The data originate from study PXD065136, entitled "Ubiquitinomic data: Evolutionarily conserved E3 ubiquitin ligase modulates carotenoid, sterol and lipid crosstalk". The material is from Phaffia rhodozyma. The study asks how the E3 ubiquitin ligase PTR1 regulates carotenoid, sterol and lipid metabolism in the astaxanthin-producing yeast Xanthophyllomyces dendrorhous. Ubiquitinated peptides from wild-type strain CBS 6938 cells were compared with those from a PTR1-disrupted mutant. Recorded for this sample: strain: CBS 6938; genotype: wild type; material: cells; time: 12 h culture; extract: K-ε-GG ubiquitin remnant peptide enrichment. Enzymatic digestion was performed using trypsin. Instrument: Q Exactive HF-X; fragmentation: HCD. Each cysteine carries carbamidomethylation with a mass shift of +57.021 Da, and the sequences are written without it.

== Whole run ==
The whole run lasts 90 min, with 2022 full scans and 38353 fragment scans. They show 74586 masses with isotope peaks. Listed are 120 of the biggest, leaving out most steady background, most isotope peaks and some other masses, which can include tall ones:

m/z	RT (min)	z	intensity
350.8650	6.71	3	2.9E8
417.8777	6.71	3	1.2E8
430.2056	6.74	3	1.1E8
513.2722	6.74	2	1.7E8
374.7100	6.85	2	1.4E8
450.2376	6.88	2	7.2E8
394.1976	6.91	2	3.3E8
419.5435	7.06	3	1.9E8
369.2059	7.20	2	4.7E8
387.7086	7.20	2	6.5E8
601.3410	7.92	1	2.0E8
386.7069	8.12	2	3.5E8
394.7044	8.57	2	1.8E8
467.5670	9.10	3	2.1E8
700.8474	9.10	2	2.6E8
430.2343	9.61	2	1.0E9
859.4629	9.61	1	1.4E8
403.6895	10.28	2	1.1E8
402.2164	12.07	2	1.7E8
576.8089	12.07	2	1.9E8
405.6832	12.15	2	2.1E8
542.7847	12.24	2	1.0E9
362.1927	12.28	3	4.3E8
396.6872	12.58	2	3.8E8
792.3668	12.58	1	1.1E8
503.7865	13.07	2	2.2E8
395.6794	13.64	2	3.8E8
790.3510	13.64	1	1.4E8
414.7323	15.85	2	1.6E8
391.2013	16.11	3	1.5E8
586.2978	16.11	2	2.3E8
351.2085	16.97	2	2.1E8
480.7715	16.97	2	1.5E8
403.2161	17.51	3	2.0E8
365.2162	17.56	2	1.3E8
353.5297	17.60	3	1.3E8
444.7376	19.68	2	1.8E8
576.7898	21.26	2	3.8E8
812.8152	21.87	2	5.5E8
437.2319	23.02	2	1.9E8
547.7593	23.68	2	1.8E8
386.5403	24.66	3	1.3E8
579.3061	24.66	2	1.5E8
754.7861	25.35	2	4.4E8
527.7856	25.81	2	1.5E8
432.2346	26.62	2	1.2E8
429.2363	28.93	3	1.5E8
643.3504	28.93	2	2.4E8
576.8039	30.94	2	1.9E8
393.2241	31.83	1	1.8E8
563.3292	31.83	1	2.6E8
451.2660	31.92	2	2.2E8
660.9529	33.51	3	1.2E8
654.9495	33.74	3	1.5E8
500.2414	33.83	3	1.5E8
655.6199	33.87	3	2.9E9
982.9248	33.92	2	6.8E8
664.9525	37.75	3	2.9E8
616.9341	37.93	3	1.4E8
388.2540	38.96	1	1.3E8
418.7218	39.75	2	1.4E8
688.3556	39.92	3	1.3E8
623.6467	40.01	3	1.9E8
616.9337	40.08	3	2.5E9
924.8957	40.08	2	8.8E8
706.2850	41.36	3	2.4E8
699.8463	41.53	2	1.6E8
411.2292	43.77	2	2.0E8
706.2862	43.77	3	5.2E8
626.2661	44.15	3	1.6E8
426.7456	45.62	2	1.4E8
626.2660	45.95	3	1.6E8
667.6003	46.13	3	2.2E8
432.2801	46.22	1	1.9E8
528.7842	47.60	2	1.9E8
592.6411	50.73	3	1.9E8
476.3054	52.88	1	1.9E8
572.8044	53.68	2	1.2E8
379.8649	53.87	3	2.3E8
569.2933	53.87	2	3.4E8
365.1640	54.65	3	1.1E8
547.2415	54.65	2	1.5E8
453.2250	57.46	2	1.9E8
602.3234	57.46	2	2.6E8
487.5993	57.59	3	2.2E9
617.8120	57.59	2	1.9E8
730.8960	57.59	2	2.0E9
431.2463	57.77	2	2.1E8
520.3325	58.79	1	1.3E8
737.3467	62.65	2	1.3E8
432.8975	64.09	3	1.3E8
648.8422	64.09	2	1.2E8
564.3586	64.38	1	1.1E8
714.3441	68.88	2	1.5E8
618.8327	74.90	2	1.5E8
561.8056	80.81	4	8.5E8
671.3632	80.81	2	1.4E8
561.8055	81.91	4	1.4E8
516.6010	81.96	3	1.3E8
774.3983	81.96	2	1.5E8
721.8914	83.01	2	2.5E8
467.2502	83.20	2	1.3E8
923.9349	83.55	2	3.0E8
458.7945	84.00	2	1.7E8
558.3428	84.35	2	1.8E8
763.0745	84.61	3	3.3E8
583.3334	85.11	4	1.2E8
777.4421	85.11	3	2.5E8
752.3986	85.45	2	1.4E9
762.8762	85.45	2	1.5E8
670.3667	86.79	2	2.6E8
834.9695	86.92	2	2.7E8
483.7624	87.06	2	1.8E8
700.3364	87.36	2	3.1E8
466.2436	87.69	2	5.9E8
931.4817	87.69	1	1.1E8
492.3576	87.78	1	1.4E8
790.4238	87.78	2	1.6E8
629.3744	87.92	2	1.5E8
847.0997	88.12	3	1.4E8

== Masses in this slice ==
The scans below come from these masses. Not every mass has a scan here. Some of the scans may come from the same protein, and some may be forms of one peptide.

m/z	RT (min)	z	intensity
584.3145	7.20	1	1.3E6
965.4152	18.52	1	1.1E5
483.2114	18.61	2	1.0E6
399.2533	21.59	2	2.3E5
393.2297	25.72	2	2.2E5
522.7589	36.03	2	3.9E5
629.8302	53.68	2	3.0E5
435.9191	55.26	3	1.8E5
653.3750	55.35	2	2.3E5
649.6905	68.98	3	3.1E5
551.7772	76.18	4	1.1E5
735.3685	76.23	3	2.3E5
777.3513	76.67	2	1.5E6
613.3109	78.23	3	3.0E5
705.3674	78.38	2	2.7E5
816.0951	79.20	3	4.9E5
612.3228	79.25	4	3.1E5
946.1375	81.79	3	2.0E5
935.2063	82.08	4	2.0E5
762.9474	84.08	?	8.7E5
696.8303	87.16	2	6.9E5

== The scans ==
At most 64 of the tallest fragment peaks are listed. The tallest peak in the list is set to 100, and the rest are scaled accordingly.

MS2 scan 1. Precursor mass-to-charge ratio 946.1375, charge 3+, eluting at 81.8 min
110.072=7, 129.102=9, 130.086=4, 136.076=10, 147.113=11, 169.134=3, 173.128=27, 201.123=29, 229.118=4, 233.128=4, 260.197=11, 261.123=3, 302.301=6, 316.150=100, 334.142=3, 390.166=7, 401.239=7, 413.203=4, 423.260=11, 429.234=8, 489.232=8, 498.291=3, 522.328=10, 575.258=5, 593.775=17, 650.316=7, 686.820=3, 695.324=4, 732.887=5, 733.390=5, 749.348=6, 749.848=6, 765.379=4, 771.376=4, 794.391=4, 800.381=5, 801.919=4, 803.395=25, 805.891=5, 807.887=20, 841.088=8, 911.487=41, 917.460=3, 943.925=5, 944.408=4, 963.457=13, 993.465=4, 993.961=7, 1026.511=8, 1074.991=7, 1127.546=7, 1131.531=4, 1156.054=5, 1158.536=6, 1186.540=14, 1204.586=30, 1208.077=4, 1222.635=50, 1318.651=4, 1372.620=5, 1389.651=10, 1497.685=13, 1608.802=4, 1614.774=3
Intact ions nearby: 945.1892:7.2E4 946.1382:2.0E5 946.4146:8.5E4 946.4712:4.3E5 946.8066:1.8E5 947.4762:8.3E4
Possible peptides: {"SLDLPGPHADMTHK[+114.0429]PVDPYEVYLK": "99%"}
Peak annotations:
imm(H)	110.072
y1-H2O	129.102
y1-NH3	130.086
imm(Y)	136.076
y1	147.113
a2	173.128
b2	201.123
int. LD	229.118
int. PY-CO	233.128
y2	260.197
int. PY	261.123
b3	316.150
int. PYE	390.166
a4	401.239
y3	423.260
b4	429.234
int. PYEV	489.232
y4	522.328
int. PGPHAD	575.258
b13++	686.820
y11++	732.887
y11++ isotope	733.390
int. PYEVYL	765.379
b14++	807.887
y21+++	841.088
y7	911.487
y14++	917.460
b17++	963.457
y8	1026.511
y18++	1127.546
y19++	1156.054
y20++	1204.586
y10	1222.635
y22++	1318.651
b13	1372.620
b14	1614.774

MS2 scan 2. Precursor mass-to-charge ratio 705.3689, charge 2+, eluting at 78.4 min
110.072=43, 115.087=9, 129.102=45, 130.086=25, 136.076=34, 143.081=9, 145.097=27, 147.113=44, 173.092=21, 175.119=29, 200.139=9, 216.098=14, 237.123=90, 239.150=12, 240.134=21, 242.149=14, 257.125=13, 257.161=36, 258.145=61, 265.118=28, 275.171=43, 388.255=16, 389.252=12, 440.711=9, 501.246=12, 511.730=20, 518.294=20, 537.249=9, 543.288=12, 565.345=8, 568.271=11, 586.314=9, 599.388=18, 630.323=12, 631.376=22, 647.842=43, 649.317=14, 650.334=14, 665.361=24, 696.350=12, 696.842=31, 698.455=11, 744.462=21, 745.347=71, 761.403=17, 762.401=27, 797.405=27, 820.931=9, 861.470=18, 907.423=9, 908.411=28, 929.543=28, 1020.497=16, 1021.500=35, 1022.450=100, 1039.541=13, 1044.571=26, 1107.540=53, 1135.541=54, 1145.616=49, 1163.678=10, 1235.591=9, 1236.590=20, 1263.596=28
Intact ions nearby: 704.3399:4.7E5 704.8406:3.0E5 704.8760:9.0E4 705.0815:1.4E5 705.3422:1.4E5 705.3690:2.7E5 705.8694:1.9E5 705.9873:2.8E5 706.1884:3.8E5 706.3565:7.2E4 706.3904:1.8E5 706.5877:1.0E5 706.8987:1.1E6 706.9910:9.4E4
Possible peptides: {"TYTN[+0.9840]GQLLETIR": "99%"}
Peak annotations:
imm(Y)	136.076
y1	175.119
a2	237.123
b2	265.118
y3	389.252
y4	518.294
y5	631.376
y6	744.462
y8	929.543
y9	1044.571
y10	1145.616

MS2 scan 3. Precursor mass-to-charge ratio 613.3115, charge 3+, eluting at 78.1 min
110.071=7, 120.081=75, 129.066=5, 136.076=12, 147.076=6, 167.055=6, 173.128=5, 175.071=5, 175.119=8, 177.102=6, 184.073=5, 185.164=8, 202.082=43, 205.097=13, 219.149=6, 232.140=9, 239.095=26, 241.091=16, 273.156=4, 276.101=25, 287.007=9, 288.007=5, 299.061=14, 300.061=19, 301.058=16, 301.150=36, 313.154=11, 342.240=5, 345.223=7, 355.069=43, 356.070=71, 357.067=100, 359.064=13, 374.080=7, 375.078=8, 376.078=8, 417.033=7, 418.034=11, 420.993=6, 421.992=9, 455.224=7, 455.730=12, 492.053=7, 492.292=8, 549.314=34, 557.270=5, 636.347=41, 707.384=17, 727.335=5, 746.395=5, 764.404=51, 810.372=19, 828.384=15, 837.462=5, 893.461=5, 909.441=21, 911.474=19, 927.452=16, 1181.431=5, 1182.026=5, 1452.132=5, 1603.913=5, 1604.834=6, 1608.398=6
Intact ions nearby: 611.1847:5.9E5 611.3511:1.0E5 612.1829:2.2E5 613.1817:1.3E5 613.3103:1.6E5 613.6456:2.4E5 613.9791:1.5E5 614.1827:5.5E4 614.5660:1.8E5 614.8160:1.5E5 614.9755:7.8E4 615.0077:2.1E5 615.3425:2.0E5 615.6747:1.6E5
Possible peptides: {"SSVSGHTATVFGASGFLGR": "99%"}
Peak annotations:
imm(H)	110.071
imm(F)	120.081
a2	147.076
b2	175.071
y1	175.119
y2	232.140
y3	345.223
b10-H2O++	455.224
y4	492.292
y5	549.314
b12-H2O++	557.270
y6	636.347
y7	707.384
b8	727.335
y8-H2O	746.395
y8	764.404
b9-H2O	810.372
b9	828.384
y9-H2O	893.461
b10-H2O	909.441
y9	911.474
b10	927.452

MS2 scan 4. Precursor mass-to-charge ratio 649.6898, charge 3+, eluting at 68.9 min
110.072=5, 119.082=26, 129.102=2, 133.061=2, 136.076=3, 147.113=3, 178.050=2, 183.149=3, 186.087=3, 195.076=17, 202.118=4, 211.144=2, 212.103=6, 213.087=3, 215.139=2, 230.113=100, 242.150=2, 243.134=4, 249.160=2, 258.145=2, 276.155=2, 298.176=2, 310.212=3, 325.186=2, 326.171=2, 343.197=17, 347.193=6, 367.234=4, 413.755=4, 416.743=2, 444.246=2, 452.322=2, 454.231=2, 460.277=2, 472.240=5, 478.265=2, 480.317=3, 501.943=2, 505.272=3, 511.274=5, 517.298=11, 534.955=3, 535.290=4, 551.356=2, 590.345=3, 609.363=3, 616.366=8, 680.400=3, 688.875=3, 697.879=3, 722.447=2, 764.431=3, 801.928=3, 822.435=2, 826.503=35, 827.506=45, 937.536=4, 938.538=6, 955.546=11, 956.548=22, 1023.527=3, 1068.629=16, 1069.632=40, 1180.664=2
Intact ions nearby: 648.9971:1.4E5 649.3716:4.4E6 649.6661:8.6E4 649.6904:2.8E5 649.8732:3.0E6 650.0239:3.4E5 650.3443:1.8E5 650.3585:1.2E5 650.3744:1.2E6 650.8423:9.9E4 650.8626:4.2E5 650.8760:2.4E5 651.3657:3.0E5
Possible peptides: {"TQIRPVHFTNLSHALVN": "60%", "other": "40%"}
Peak annotations:
imm(H)	110.072
y1	133.061
a2	202.118
b2-H2O	212.103
b2-NH3	213.087
b2	230.113
b3-H2O	325.186
b3-NH3	326.171
b3	343.197
b7++	416.743
b12-H2O++	688.875
b12++	697.879
b14++	801.928

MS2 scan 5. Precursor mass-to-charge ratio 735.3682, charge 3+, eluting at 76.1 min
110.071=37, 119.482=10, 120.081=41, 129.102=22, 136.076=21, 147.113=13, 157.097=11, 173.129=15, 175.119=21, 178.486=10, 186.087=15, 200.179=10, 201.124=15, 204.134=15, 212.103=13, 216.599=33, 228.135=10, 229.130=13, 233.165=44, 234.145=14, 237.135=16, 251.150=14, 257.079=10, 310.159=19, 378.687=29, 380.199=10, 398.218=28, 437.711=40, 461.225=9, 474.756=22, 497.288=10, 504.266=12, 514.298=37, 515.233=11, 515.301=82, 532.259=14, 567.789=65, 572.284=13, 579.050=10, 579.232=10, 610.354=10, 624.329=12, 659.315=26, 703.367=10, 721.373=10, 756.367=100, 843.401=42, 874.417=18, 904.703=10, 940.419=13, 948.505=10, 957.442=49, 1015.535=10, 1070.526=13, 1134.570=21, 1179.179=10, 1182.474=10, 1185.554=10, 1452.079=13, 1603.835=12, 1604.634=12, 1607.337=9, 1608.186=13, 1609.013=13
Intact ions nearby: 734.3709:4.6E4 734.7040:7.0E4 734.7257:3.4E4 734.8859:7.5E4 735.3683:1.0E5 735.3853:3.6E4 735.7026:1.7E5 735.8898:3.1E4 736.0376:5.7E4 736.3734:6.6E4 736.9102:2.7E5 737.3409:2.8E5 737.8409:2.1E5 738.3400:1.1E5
Possible peptides: {"FIHVSHLNADLNSPSSFYR": "99%"}
Peak annotations:
imm(H)	110.071
imm(F)	120.081
imm(Y)	136.076
y1	175.119
int. NA	186.087
int. LN	228.135
a2	233.165
int. HV	237.135
int. IH	251.150
y6++	378.687
b3	398.218
int. HVSH	461.225
b8++	474.756
b4	497.288
b10++	567.789
y4	572.284
b11++	624.329
y5	659.315
b6-H2O	703.367
b6	721.373
y6	756.367
y7	843.401
y8-NH3	940.419
b8	948.505
y8	957.442
y9	1070.526
b10	1134.570
y10	1185.554

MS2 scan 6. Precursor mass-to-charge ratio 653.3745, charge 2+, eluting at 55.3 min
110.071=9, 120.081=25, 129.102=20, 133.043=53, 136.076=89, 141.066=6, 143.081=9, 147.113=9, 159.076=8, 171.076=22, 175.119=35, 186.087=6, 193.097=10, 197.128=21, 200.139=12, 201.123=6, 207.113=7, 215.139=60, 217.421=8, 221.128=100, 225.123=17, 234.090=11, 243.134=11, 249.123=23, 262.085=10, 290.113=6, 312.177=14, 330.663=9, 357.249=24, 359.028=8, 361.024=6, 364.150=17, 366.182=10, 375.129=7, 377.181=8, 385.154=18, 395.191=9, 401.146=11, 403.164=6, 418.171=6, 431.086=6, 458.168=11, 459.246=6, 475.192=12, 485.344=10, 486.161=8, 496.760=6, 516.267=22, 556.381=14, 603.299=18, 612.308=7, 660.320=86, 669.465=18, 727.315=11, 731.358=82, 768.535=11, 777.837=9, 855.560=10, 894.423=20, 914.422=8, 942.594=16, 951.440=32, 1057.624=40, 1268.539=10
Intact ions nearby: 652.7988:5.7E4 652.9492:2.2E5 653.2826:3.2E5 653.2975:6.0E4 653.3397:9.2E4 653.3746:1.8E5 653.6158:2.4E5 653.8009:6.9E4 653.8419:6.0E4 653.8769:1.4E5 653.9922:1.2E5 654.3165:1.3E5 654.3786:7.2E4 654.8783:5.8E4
Possible peptides: {"TFDSSVIAKPLK": "99%"}
Peak annotations:
imm(F)	120.081
y1-H2O	129.102
y1	147.113
a2	221.128
b2	249.123
y3	357.249
b3	364.150
y4	485.344
y5	556.381
y6	669.465
y7	768.535
y8	855.560
y9	942.594
y10	1057.624

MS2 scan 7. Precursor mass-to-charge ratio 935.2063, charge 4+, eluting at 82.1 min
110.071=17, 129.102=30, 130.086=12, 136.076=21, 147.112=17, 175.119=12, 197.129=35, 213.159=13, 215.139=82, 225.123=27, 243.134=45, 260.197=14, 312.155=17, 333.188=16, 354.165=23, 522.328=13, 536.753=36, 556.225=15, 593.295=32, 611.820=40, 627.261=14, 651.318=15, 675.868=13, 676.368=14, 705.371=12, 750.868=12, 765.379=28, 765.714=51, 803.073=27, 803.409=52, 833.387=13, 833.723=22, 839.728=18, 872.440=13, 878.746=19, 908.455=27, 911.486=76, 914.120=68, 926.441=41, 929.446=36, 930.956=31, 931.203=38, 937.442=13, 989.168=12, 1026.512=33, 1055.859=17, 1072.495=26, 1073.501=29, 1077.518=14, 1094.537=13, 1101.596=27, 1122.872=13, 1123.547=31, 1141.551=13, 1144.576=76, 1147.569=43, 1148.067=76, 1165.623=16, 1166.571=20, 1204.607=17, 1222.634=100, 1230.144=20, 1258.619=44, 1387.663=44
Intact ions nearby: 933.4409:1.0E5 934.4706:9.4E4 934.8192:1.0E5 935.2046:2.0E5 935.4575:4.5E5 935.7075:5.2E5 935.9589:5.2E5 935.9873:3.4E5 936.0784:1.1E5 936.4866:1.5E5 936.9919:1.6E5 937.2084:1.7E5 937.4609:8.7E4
Compared with scan 1, this peptide measures about 901.41 Da heavier. Recurring here: that scan's y1, y2, y4, y7, y8 and y10.
Possible peptides: {"ELESDAEK[+114.0429]SLDLPGPHADMTHKPVDPYEVYLK": "90%"}
Peak annotations:
imm(H)	110.071
y1-H2O	129.102
y1-NH3	130.086
imm(Y)	136.076
y1	147.112
a2	215.139
b2-H2O	225.123
b2	243.134
y2	260.197
int. PVD	312.155
b3-H2O	354.165
y4	522.328
b5-H2O	556.225
y10++	611.820
b6-H2O	627.261
y11++	675.868
y11++ isotope	676.368
y20+++	765.379
y20+++ isotope	765.714
y21+++	803.073
y21+++ isotope	803.409
y7	911.486
precursor-NH3++++	930.956
precursor-NH3++++ isotope	931.203
y8	1026.512
y29+++	1122.872
y20++	1147.569
y20++ isotope	1148.067
y10	1222.634

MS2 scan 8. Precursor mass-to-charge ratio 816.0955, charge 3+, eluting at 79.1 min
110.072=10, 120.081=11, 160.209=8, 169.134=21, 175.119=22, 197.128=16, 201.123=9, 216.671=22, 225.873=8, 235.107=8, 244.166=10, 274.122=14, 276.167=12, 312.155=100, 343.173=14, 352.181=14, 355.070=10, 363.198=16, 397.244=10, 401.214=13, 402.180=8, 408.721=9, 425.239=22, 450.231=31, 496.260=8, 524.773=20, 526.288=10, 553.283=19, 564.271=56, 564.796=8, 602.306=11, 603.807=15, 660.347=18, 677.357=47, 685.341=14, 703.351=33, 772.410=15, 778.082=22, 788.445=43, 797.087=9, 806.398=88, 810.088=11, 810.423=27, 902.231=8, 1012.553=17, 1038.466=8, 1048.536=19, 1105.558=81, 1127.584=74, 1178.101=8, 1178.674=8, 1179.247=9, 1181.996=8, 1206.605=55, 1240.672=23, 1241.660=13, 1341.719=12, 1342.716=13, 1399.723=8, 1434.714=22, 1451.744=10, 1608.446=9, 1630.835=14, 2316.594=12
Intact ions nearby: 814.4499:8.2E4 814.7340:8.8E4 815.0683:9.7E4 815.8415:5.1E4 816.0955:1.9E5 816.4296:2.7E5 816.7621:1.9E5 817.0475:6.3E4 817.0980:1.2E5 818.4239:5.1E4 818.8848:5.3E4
Possible peptides: {"RPSNFTIPVDLTGK[+114.0429]ELNSSTR": "99%"}
Peak annotations:
imm(F)	120.081
int. PV-CO	169.134
y1	175.119
int. PV	197.128
y2	276.167
int. PVD	312.155
b6-H2O++	343.173
b6++	352.181
y3	363.198
int. TGK[+114.0429]	401.214
b7++	408.721
int. IPVD	425.239
y4	450.231
y8++	524.773
int. PVDLT	526.288
y9++	553.283
y5	564.271
b5	602.306
y10++	603.807
y11++	660.347
y6	677.357
b6-H2O	685.341
b6	703.351
y7	806.398
precursor-H2O+++	810.088
precursor-NH3+++	810.423
b9	1012.553
y8	1048.536
y9	1105.558
b10	1127.584
y10	1206.605
b11	1240.672
b12	1341.719
b12 isotope	1342.716
y12	1434.714
y14	1630.835

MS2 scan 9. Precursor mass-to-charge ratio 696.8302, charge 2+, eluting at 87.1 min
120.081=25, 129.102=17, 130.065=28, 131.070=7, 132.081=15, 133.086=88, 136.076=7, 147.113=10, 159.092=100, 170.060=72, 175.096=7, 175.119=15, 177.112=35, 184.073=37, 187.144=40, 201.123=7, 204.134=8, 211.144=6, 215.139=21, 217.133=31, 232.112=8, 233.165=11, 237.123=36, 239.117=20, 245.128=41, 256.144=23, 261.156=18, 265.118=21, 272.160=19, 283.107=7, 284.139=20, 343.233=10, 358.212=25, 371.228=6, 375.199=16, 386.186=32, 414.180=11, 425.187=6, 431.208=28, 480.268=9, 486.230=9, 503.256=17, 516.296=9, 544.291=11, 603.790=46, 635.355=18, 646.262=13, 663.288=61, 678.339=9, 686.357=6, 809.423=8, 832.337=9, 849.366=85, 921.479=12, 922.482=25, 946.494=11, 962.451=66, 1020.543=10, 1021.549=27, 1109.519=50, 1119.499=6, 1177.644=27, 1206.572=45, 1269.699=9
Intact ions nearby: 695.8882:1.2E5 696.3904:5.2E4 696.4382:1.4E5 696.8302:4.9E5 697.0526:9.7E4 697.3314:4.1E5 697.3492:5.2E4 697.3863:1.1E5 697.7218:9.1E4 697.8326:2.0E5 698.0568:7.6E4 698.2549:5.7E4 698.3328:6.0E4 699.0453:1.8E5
Possible peptides: {"WPFLWCQNGGK": "99%"}
Peak annotations:
imm(F)	120.081
y1-H2O	129.102
y1	147.113
imm(W)	159.092
y2	204.134
int. PF-CO	217.133
int. PF	245.128
a2	256.144
y3	261.156
b2	284.139
int. PFL	358.212
y4	375.199
y7++	425.187
b3	431.208
y5-NH3	486.230
y5	503.256
a4	516.296
b4	544.291
y10++	603.790
y6-NH3	646.262
y6	663.288
y7-NH3	832.337
y7	849.366
y8	962.451
y9	1109.519
y10	1206.572

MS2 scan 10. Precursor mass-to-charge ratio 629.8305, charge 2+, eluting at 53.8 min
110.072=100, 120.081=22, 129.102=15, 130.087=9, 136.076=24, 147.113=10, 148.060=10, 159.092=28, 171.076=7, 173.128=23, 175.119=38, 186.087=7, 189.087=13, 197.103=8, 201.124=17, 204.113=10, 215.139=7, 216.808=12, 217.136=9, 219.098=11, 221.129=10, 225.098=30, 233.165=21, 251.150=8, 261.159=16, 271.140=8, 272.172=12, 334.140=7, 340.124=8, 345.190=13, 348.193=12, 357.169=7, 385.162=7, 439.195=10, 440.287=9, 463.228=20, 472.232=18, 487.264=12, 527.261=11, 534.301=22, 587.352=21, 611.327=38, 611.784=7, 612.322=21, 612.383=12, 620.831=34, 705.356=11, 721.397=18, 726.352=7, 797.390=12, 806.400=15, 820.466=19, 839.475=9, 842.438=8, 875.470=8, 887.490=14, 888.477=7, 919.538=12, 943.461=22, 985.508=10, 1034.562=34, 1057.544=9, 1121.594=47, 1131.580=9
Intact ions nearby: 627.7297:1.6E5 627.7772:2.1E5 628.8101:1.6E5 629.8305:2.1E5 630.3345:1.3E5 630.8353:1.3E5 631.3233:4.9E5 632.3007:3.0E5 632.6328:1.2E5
Possible peptides: {"HSDVVYNLVGR": "99%"}
Peak annotations:
imm(H)	110.072
imm(Y)	136.076
y1	175.119
a2	197.103
b2	225.098
b3	340.124
b4	439.195
precursor-H2O++	620.831
y6	721.397
y7	820.466
y8	919.538
y9	1034.562
y10	1121.594

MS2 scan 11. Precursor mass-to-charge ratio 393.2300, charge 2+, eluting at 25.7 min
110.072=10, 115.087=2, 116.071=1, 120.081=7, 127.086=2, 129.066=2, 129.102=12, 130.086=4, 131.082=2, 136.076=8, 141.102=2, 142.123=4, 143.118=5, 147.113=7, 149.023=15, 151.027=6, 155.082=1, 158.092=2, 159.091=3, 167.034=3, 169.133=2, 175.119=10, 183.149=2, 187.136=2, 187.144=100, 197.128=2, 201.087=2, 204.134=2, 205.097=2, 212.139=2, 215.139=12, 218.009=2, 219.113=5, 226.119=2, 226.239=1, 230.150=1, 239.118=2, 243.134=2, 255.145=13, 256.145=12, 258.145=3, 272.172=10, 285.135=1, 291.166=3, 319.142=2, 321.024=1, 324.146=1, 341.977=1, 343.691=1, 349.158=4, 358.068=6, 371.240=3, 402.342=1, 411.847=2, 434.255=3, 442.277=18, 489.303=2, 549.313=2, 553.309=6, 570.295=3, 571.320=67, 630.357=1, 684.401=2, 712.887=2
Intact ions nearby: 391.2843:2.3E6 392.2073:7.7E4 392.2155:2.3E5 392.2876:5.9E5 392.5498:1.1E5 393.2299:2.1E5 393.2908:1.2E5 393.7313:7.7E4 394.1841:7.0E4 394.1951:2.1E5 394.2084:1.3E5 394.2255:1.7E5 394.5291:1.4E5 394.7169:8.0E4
Possible peptides: {"TIEAVPR": "99%"}
Peak annotations:
y1-NH3	158.092
y1	175.119
a2	187.144
b2-H2O	197.128
int. EA	201.087
b2	215.139
int. IE	243.134
y2-NH3	255.145
y2	272.172
y3	371.240
y4	442.277
y5-H2O	553.309
y5	571.320
y6	684.401

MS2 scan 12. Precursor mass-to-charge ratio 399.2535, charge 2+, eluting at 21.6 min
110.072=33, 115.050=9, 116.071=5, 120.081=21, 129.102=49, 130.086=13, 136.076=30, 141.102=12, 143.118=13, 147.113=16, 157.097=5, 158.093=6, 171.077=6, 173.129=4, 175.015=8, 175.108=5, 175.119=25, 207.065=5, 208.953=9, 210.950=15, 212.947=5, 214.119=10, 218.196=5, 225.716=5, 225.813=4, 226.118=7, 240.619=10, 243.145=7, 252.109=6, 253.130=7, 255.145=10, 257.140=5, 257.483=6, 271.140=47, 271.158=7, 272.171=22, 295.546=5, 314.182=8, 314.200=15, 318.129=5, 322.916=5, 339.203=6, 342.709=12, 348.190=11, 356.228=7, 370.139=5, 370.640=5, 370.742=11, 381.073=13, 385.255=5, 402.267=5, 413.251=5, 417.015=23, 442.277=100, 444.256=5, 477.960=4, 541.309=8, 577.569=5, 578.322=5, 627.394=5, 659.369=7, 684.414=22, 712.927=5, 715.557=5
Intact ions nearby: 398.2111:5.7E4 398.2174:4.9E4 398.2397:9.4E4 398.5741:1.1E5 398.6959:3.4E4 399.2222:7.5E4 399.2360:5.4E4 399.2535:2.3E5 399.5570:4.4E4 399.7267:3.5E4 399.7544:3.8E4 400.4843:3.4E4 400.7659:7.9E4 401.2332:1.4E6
Possible peptides: {"KLNGLPR": "15%", "KNIPVAR": "10%", "other": "75%"}
More than one peptide fits the precursor and some of the fragments.
Peak annotations (top candidate):
y1-NH3	158.093
y1	175.119
y2-NH3	255.145
y2	272.171
b3-NH3	339.203
b3	356.228
y3	385.255
b4	413.251
y4	442.277

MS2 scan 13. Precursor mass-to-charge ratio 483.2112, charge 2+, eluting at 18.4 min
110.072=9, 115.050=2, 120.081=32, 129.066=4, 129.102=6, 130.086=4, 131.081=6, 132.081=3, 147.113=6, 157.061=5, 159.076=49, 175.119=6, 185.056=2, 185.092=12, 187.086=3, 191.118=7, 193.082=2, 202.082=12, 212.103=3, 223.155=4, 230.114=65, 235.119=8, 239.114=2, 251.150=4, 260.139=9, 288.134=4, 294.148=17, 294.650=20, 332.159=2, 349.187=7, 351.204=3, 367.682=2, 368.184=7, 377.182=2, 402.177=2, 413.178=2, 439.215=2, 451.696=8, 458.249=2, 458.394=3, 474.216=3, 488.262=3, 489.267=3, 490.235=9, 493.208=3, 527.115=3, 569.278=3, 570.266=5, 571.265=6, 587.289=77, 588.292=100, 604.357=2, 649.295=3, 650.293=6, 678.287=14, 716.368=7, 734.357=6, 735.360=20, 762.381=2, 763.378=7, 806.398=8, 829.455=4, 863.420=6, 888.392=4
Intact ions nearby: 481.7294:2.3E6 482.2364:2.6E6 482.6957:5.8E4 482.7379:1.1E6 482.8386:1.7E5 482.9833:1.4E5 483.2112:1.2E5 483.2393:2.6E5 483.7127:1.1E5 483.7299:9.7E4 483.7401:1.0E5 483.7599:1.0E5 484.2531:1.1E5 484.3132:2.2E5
Possible peptides: {"TWGQACDK": "90%"}
Peak annotations:
y1-H2O	129.102
y1-NH3	130.086
y1	147.113
a2	260.139
b2	288.134
y4	493.208
y6	678.287

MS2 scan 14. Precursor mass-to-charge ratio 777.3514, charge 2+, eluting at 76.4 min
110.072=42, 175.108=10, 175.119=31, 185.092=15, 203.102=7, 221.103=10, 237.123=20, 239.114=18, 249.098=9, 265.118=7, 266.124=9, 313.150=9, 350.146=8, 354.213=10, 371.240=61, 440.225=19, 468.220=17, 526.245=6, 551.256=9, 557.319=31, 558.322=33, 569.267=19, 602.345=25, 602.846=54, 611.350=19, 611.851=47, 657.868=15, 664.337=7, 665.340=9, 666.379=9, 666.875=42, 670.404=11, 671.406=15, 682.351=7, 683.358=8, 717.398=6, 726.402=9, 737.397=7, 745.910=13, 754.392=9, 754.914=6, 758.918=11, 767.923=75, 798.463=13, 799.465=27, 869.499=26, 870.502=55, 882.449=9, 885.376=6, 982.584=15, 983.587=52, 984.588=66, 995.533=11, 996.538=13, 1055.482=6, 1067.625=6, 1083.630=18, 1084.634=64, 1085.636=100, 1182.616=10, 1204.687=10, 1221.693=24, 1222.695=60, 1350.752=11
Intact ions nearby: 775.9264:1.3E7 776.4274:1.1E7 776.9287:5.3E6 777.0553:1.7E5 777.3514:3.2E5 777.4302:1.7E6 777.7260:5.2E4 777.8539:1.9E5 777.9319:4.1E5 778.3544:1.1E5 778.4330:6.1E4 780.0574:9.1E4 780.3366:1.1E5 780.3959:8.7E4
Possible peptides: {"TYSFGLDSGCVYGK": "60%", "other": "40%"}
Peak annotations:
a2	237.123
b2	265.118
y8	885.376
y10	1055.482

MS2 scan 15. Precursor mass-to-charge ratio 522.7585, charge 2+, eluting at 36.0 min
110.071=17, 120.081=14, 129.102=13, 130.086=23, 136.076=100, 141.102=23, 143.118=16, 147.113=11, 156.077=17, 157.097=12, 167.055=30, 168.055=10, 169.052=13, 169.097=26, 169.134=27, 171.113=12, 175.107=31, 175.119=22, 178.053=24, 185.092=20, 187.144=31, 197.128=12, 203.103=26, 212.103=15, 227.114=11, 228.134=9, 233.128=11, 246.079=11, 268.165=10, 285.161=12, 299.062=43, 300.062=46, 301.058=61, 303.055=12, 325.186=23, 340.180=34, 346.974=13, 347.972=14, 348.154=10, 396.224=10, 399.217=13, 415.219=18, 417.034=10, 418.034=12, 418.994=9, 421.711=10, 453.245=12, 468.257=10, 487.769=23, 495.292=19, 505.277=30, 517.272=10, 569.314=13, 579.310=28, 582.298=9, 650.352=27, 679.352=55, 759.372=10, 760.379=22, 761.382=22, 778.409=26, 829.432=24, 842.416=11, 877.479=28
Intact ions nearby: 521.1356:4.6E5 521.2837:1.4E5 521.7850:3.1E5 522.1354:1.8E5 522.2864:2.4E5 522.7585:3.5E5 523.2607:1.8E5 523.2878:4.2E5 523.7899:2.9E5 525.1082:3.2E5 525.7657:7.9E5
Possible peptides: {"TTYPNLQAH": "99%"}
Peak annotations:
imm(H)	110.071
imm(Y)	136.076
y1	156.077
a2	175.107
b2-H2O	185.092
b2	203.103
y2	227.114
int. PNL	325.186
y6++	340.180
b3-H2O	348.154
y7++	421.711
int. PNLQ	453.245
y4	468.257
y5	582.298
y6	679.352
y7	842.416

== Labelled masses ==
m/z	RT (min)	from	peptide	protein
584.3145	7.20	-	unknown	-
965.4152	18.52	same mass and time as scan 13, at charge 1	TWGQACDK	Uncharacterized protein (A0A0F7SSN0)
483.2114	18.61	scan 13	TWGQACDK	Uncharacterized protein (A0A0F7SSN0)
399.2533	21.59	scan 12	KLNGLPR (only a guess)	Uncharacterized protein (A0A0F7SSN0), if the peptide is right
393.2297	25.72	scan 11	TIEAVPR	Translocase of outer mitochondrial membrane complex, subunit TOM37/Metaxin 1 (A0A0F7SVI3)
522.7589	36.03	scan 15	TTYPNLQAH	Translocase of outer mitochondrial membrane complex, subunit TOM37/Metaxin 1 (A0A0F7SVI3)
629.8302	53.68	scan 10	HSDVVYNLVGR	NADH:ubiquinone oxidoreductase, NDUFA9/39kDa subunit (A0A0F7SUH9)
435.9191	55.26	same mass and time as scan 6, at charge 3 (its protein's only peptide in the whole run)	TFDSSVIAKPLK	Uncharacterized conserved protein (A0A0F7SRJ1) (rests on one peptide)
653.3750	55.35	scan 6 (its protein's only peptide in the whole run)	TFDSSVIAKPLK	Uncharacterized conserved protein (A0A0F7SRJ1) (rests on one peptide)
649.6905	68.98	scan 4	TQIRPVHFTNLSHALVN (uncertain)	NADH:ubiquinone oxidoreductase, NDUFA9/39kDa subunit (A0A0F7SUH9), if the peptide is right
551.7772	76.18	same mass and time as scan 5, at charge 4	FIHVSHLNADLNSPSSFYR	NADH:ubiquinone oxidoreductase, NDUFA9/39kDa subunit (A0A0F7SUH9)
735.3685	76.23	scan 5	FIHVSHLNADLNSPSSFYR	NADH:ubiquinone oxidoreductase, NDUFA9/39kDa subunit (A0A0F7SUH9)
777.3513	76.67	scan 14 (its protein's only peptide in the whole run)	TYSFGLDSGCVYGK (uncertain)	Serine/threonine-specific protein phosphatase/bis(5-nucleosyl)-tetraphosphatase (A0A0F7SFW5), if the peptide is right (rests on one peptide)
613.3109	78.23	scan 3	SSVSGHTATVFGASGFLGR	NADH:ubiquinone oxidoreductase, NDUFA9/39kDa subunit (A0A0F7SUH9)
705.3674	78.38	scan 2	TYTN[+0.9840]GQLLETIR	NADH:ubiquinone oxidoreductase, NDUFA9/39kDa subunit (A0A0F7SUH9)
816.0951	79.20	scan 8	RPSNFTIPVDLTGK[+114.0429]ELNSSTR	Synaptic vesicle transporter SVOP and related transporters (Major facilitator superfamily) (A0A0F7SKY0)
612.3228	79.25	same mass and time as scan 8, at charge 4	RPSNFTIPVDLTGK[+114.0429]ELNSSTR	Synaptic vesicle transporter SVOP and related transporters (Major facilitator superfamily) (A0A0F7SKY0)
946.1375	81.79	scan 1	SLDLPGPHADMTHK[+114.0429]PVDPYEVYLK	Synaptic vesicle transporter SVOP and related transporters (Major facilitator superfamily) (A0A0F7SKY0)
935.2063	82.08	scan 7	ELESDAEK[+114.0429]SLDLPGPHADMTHKPVDPYEVYLK	Synaptic vesicle transporter SVOP and related transporters (Major facilitator superfamily) (A0A0F7SKY0)
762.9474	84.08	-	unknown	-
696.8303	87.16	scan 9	WPFLWCQNGGK	NADH:ubiquinone oxidoreductase, NDUFA9/39kDa subunit (A0A0F7SUH9)

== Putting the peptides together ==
- Scans 1, 7 and 8: 3 peptides of Synaptic vesicle transporter SVOP and related transporters (Major facilitator superfamily) (A0A0F7SKY0, Phaffia rhodozyma). These scans cover residues 20-51 and 524-544 of its 586 residues.
- Scans 2, 3, 5, 9 and 10: 5 peptides of NADH:ubiquinone oxidoreductase, NDUFA9/39kDa subunit (A0A0F7SUH9, Phaffia rhodozyma). These scans cover residues 51-69, 123-133, 165-183, 221-231 and 268-279 of its 397 residues. Scan 4 may belong here too.
- Scans 11 and 15: 2 peptides of Translocase of outer mitochondrial membrane complex, subunit TOM37/Metaxin 1 (A0A0F7SVI3, Phaffia rhodozyma). These scans cover residues 300-308 and 344-350 of its 421 residues.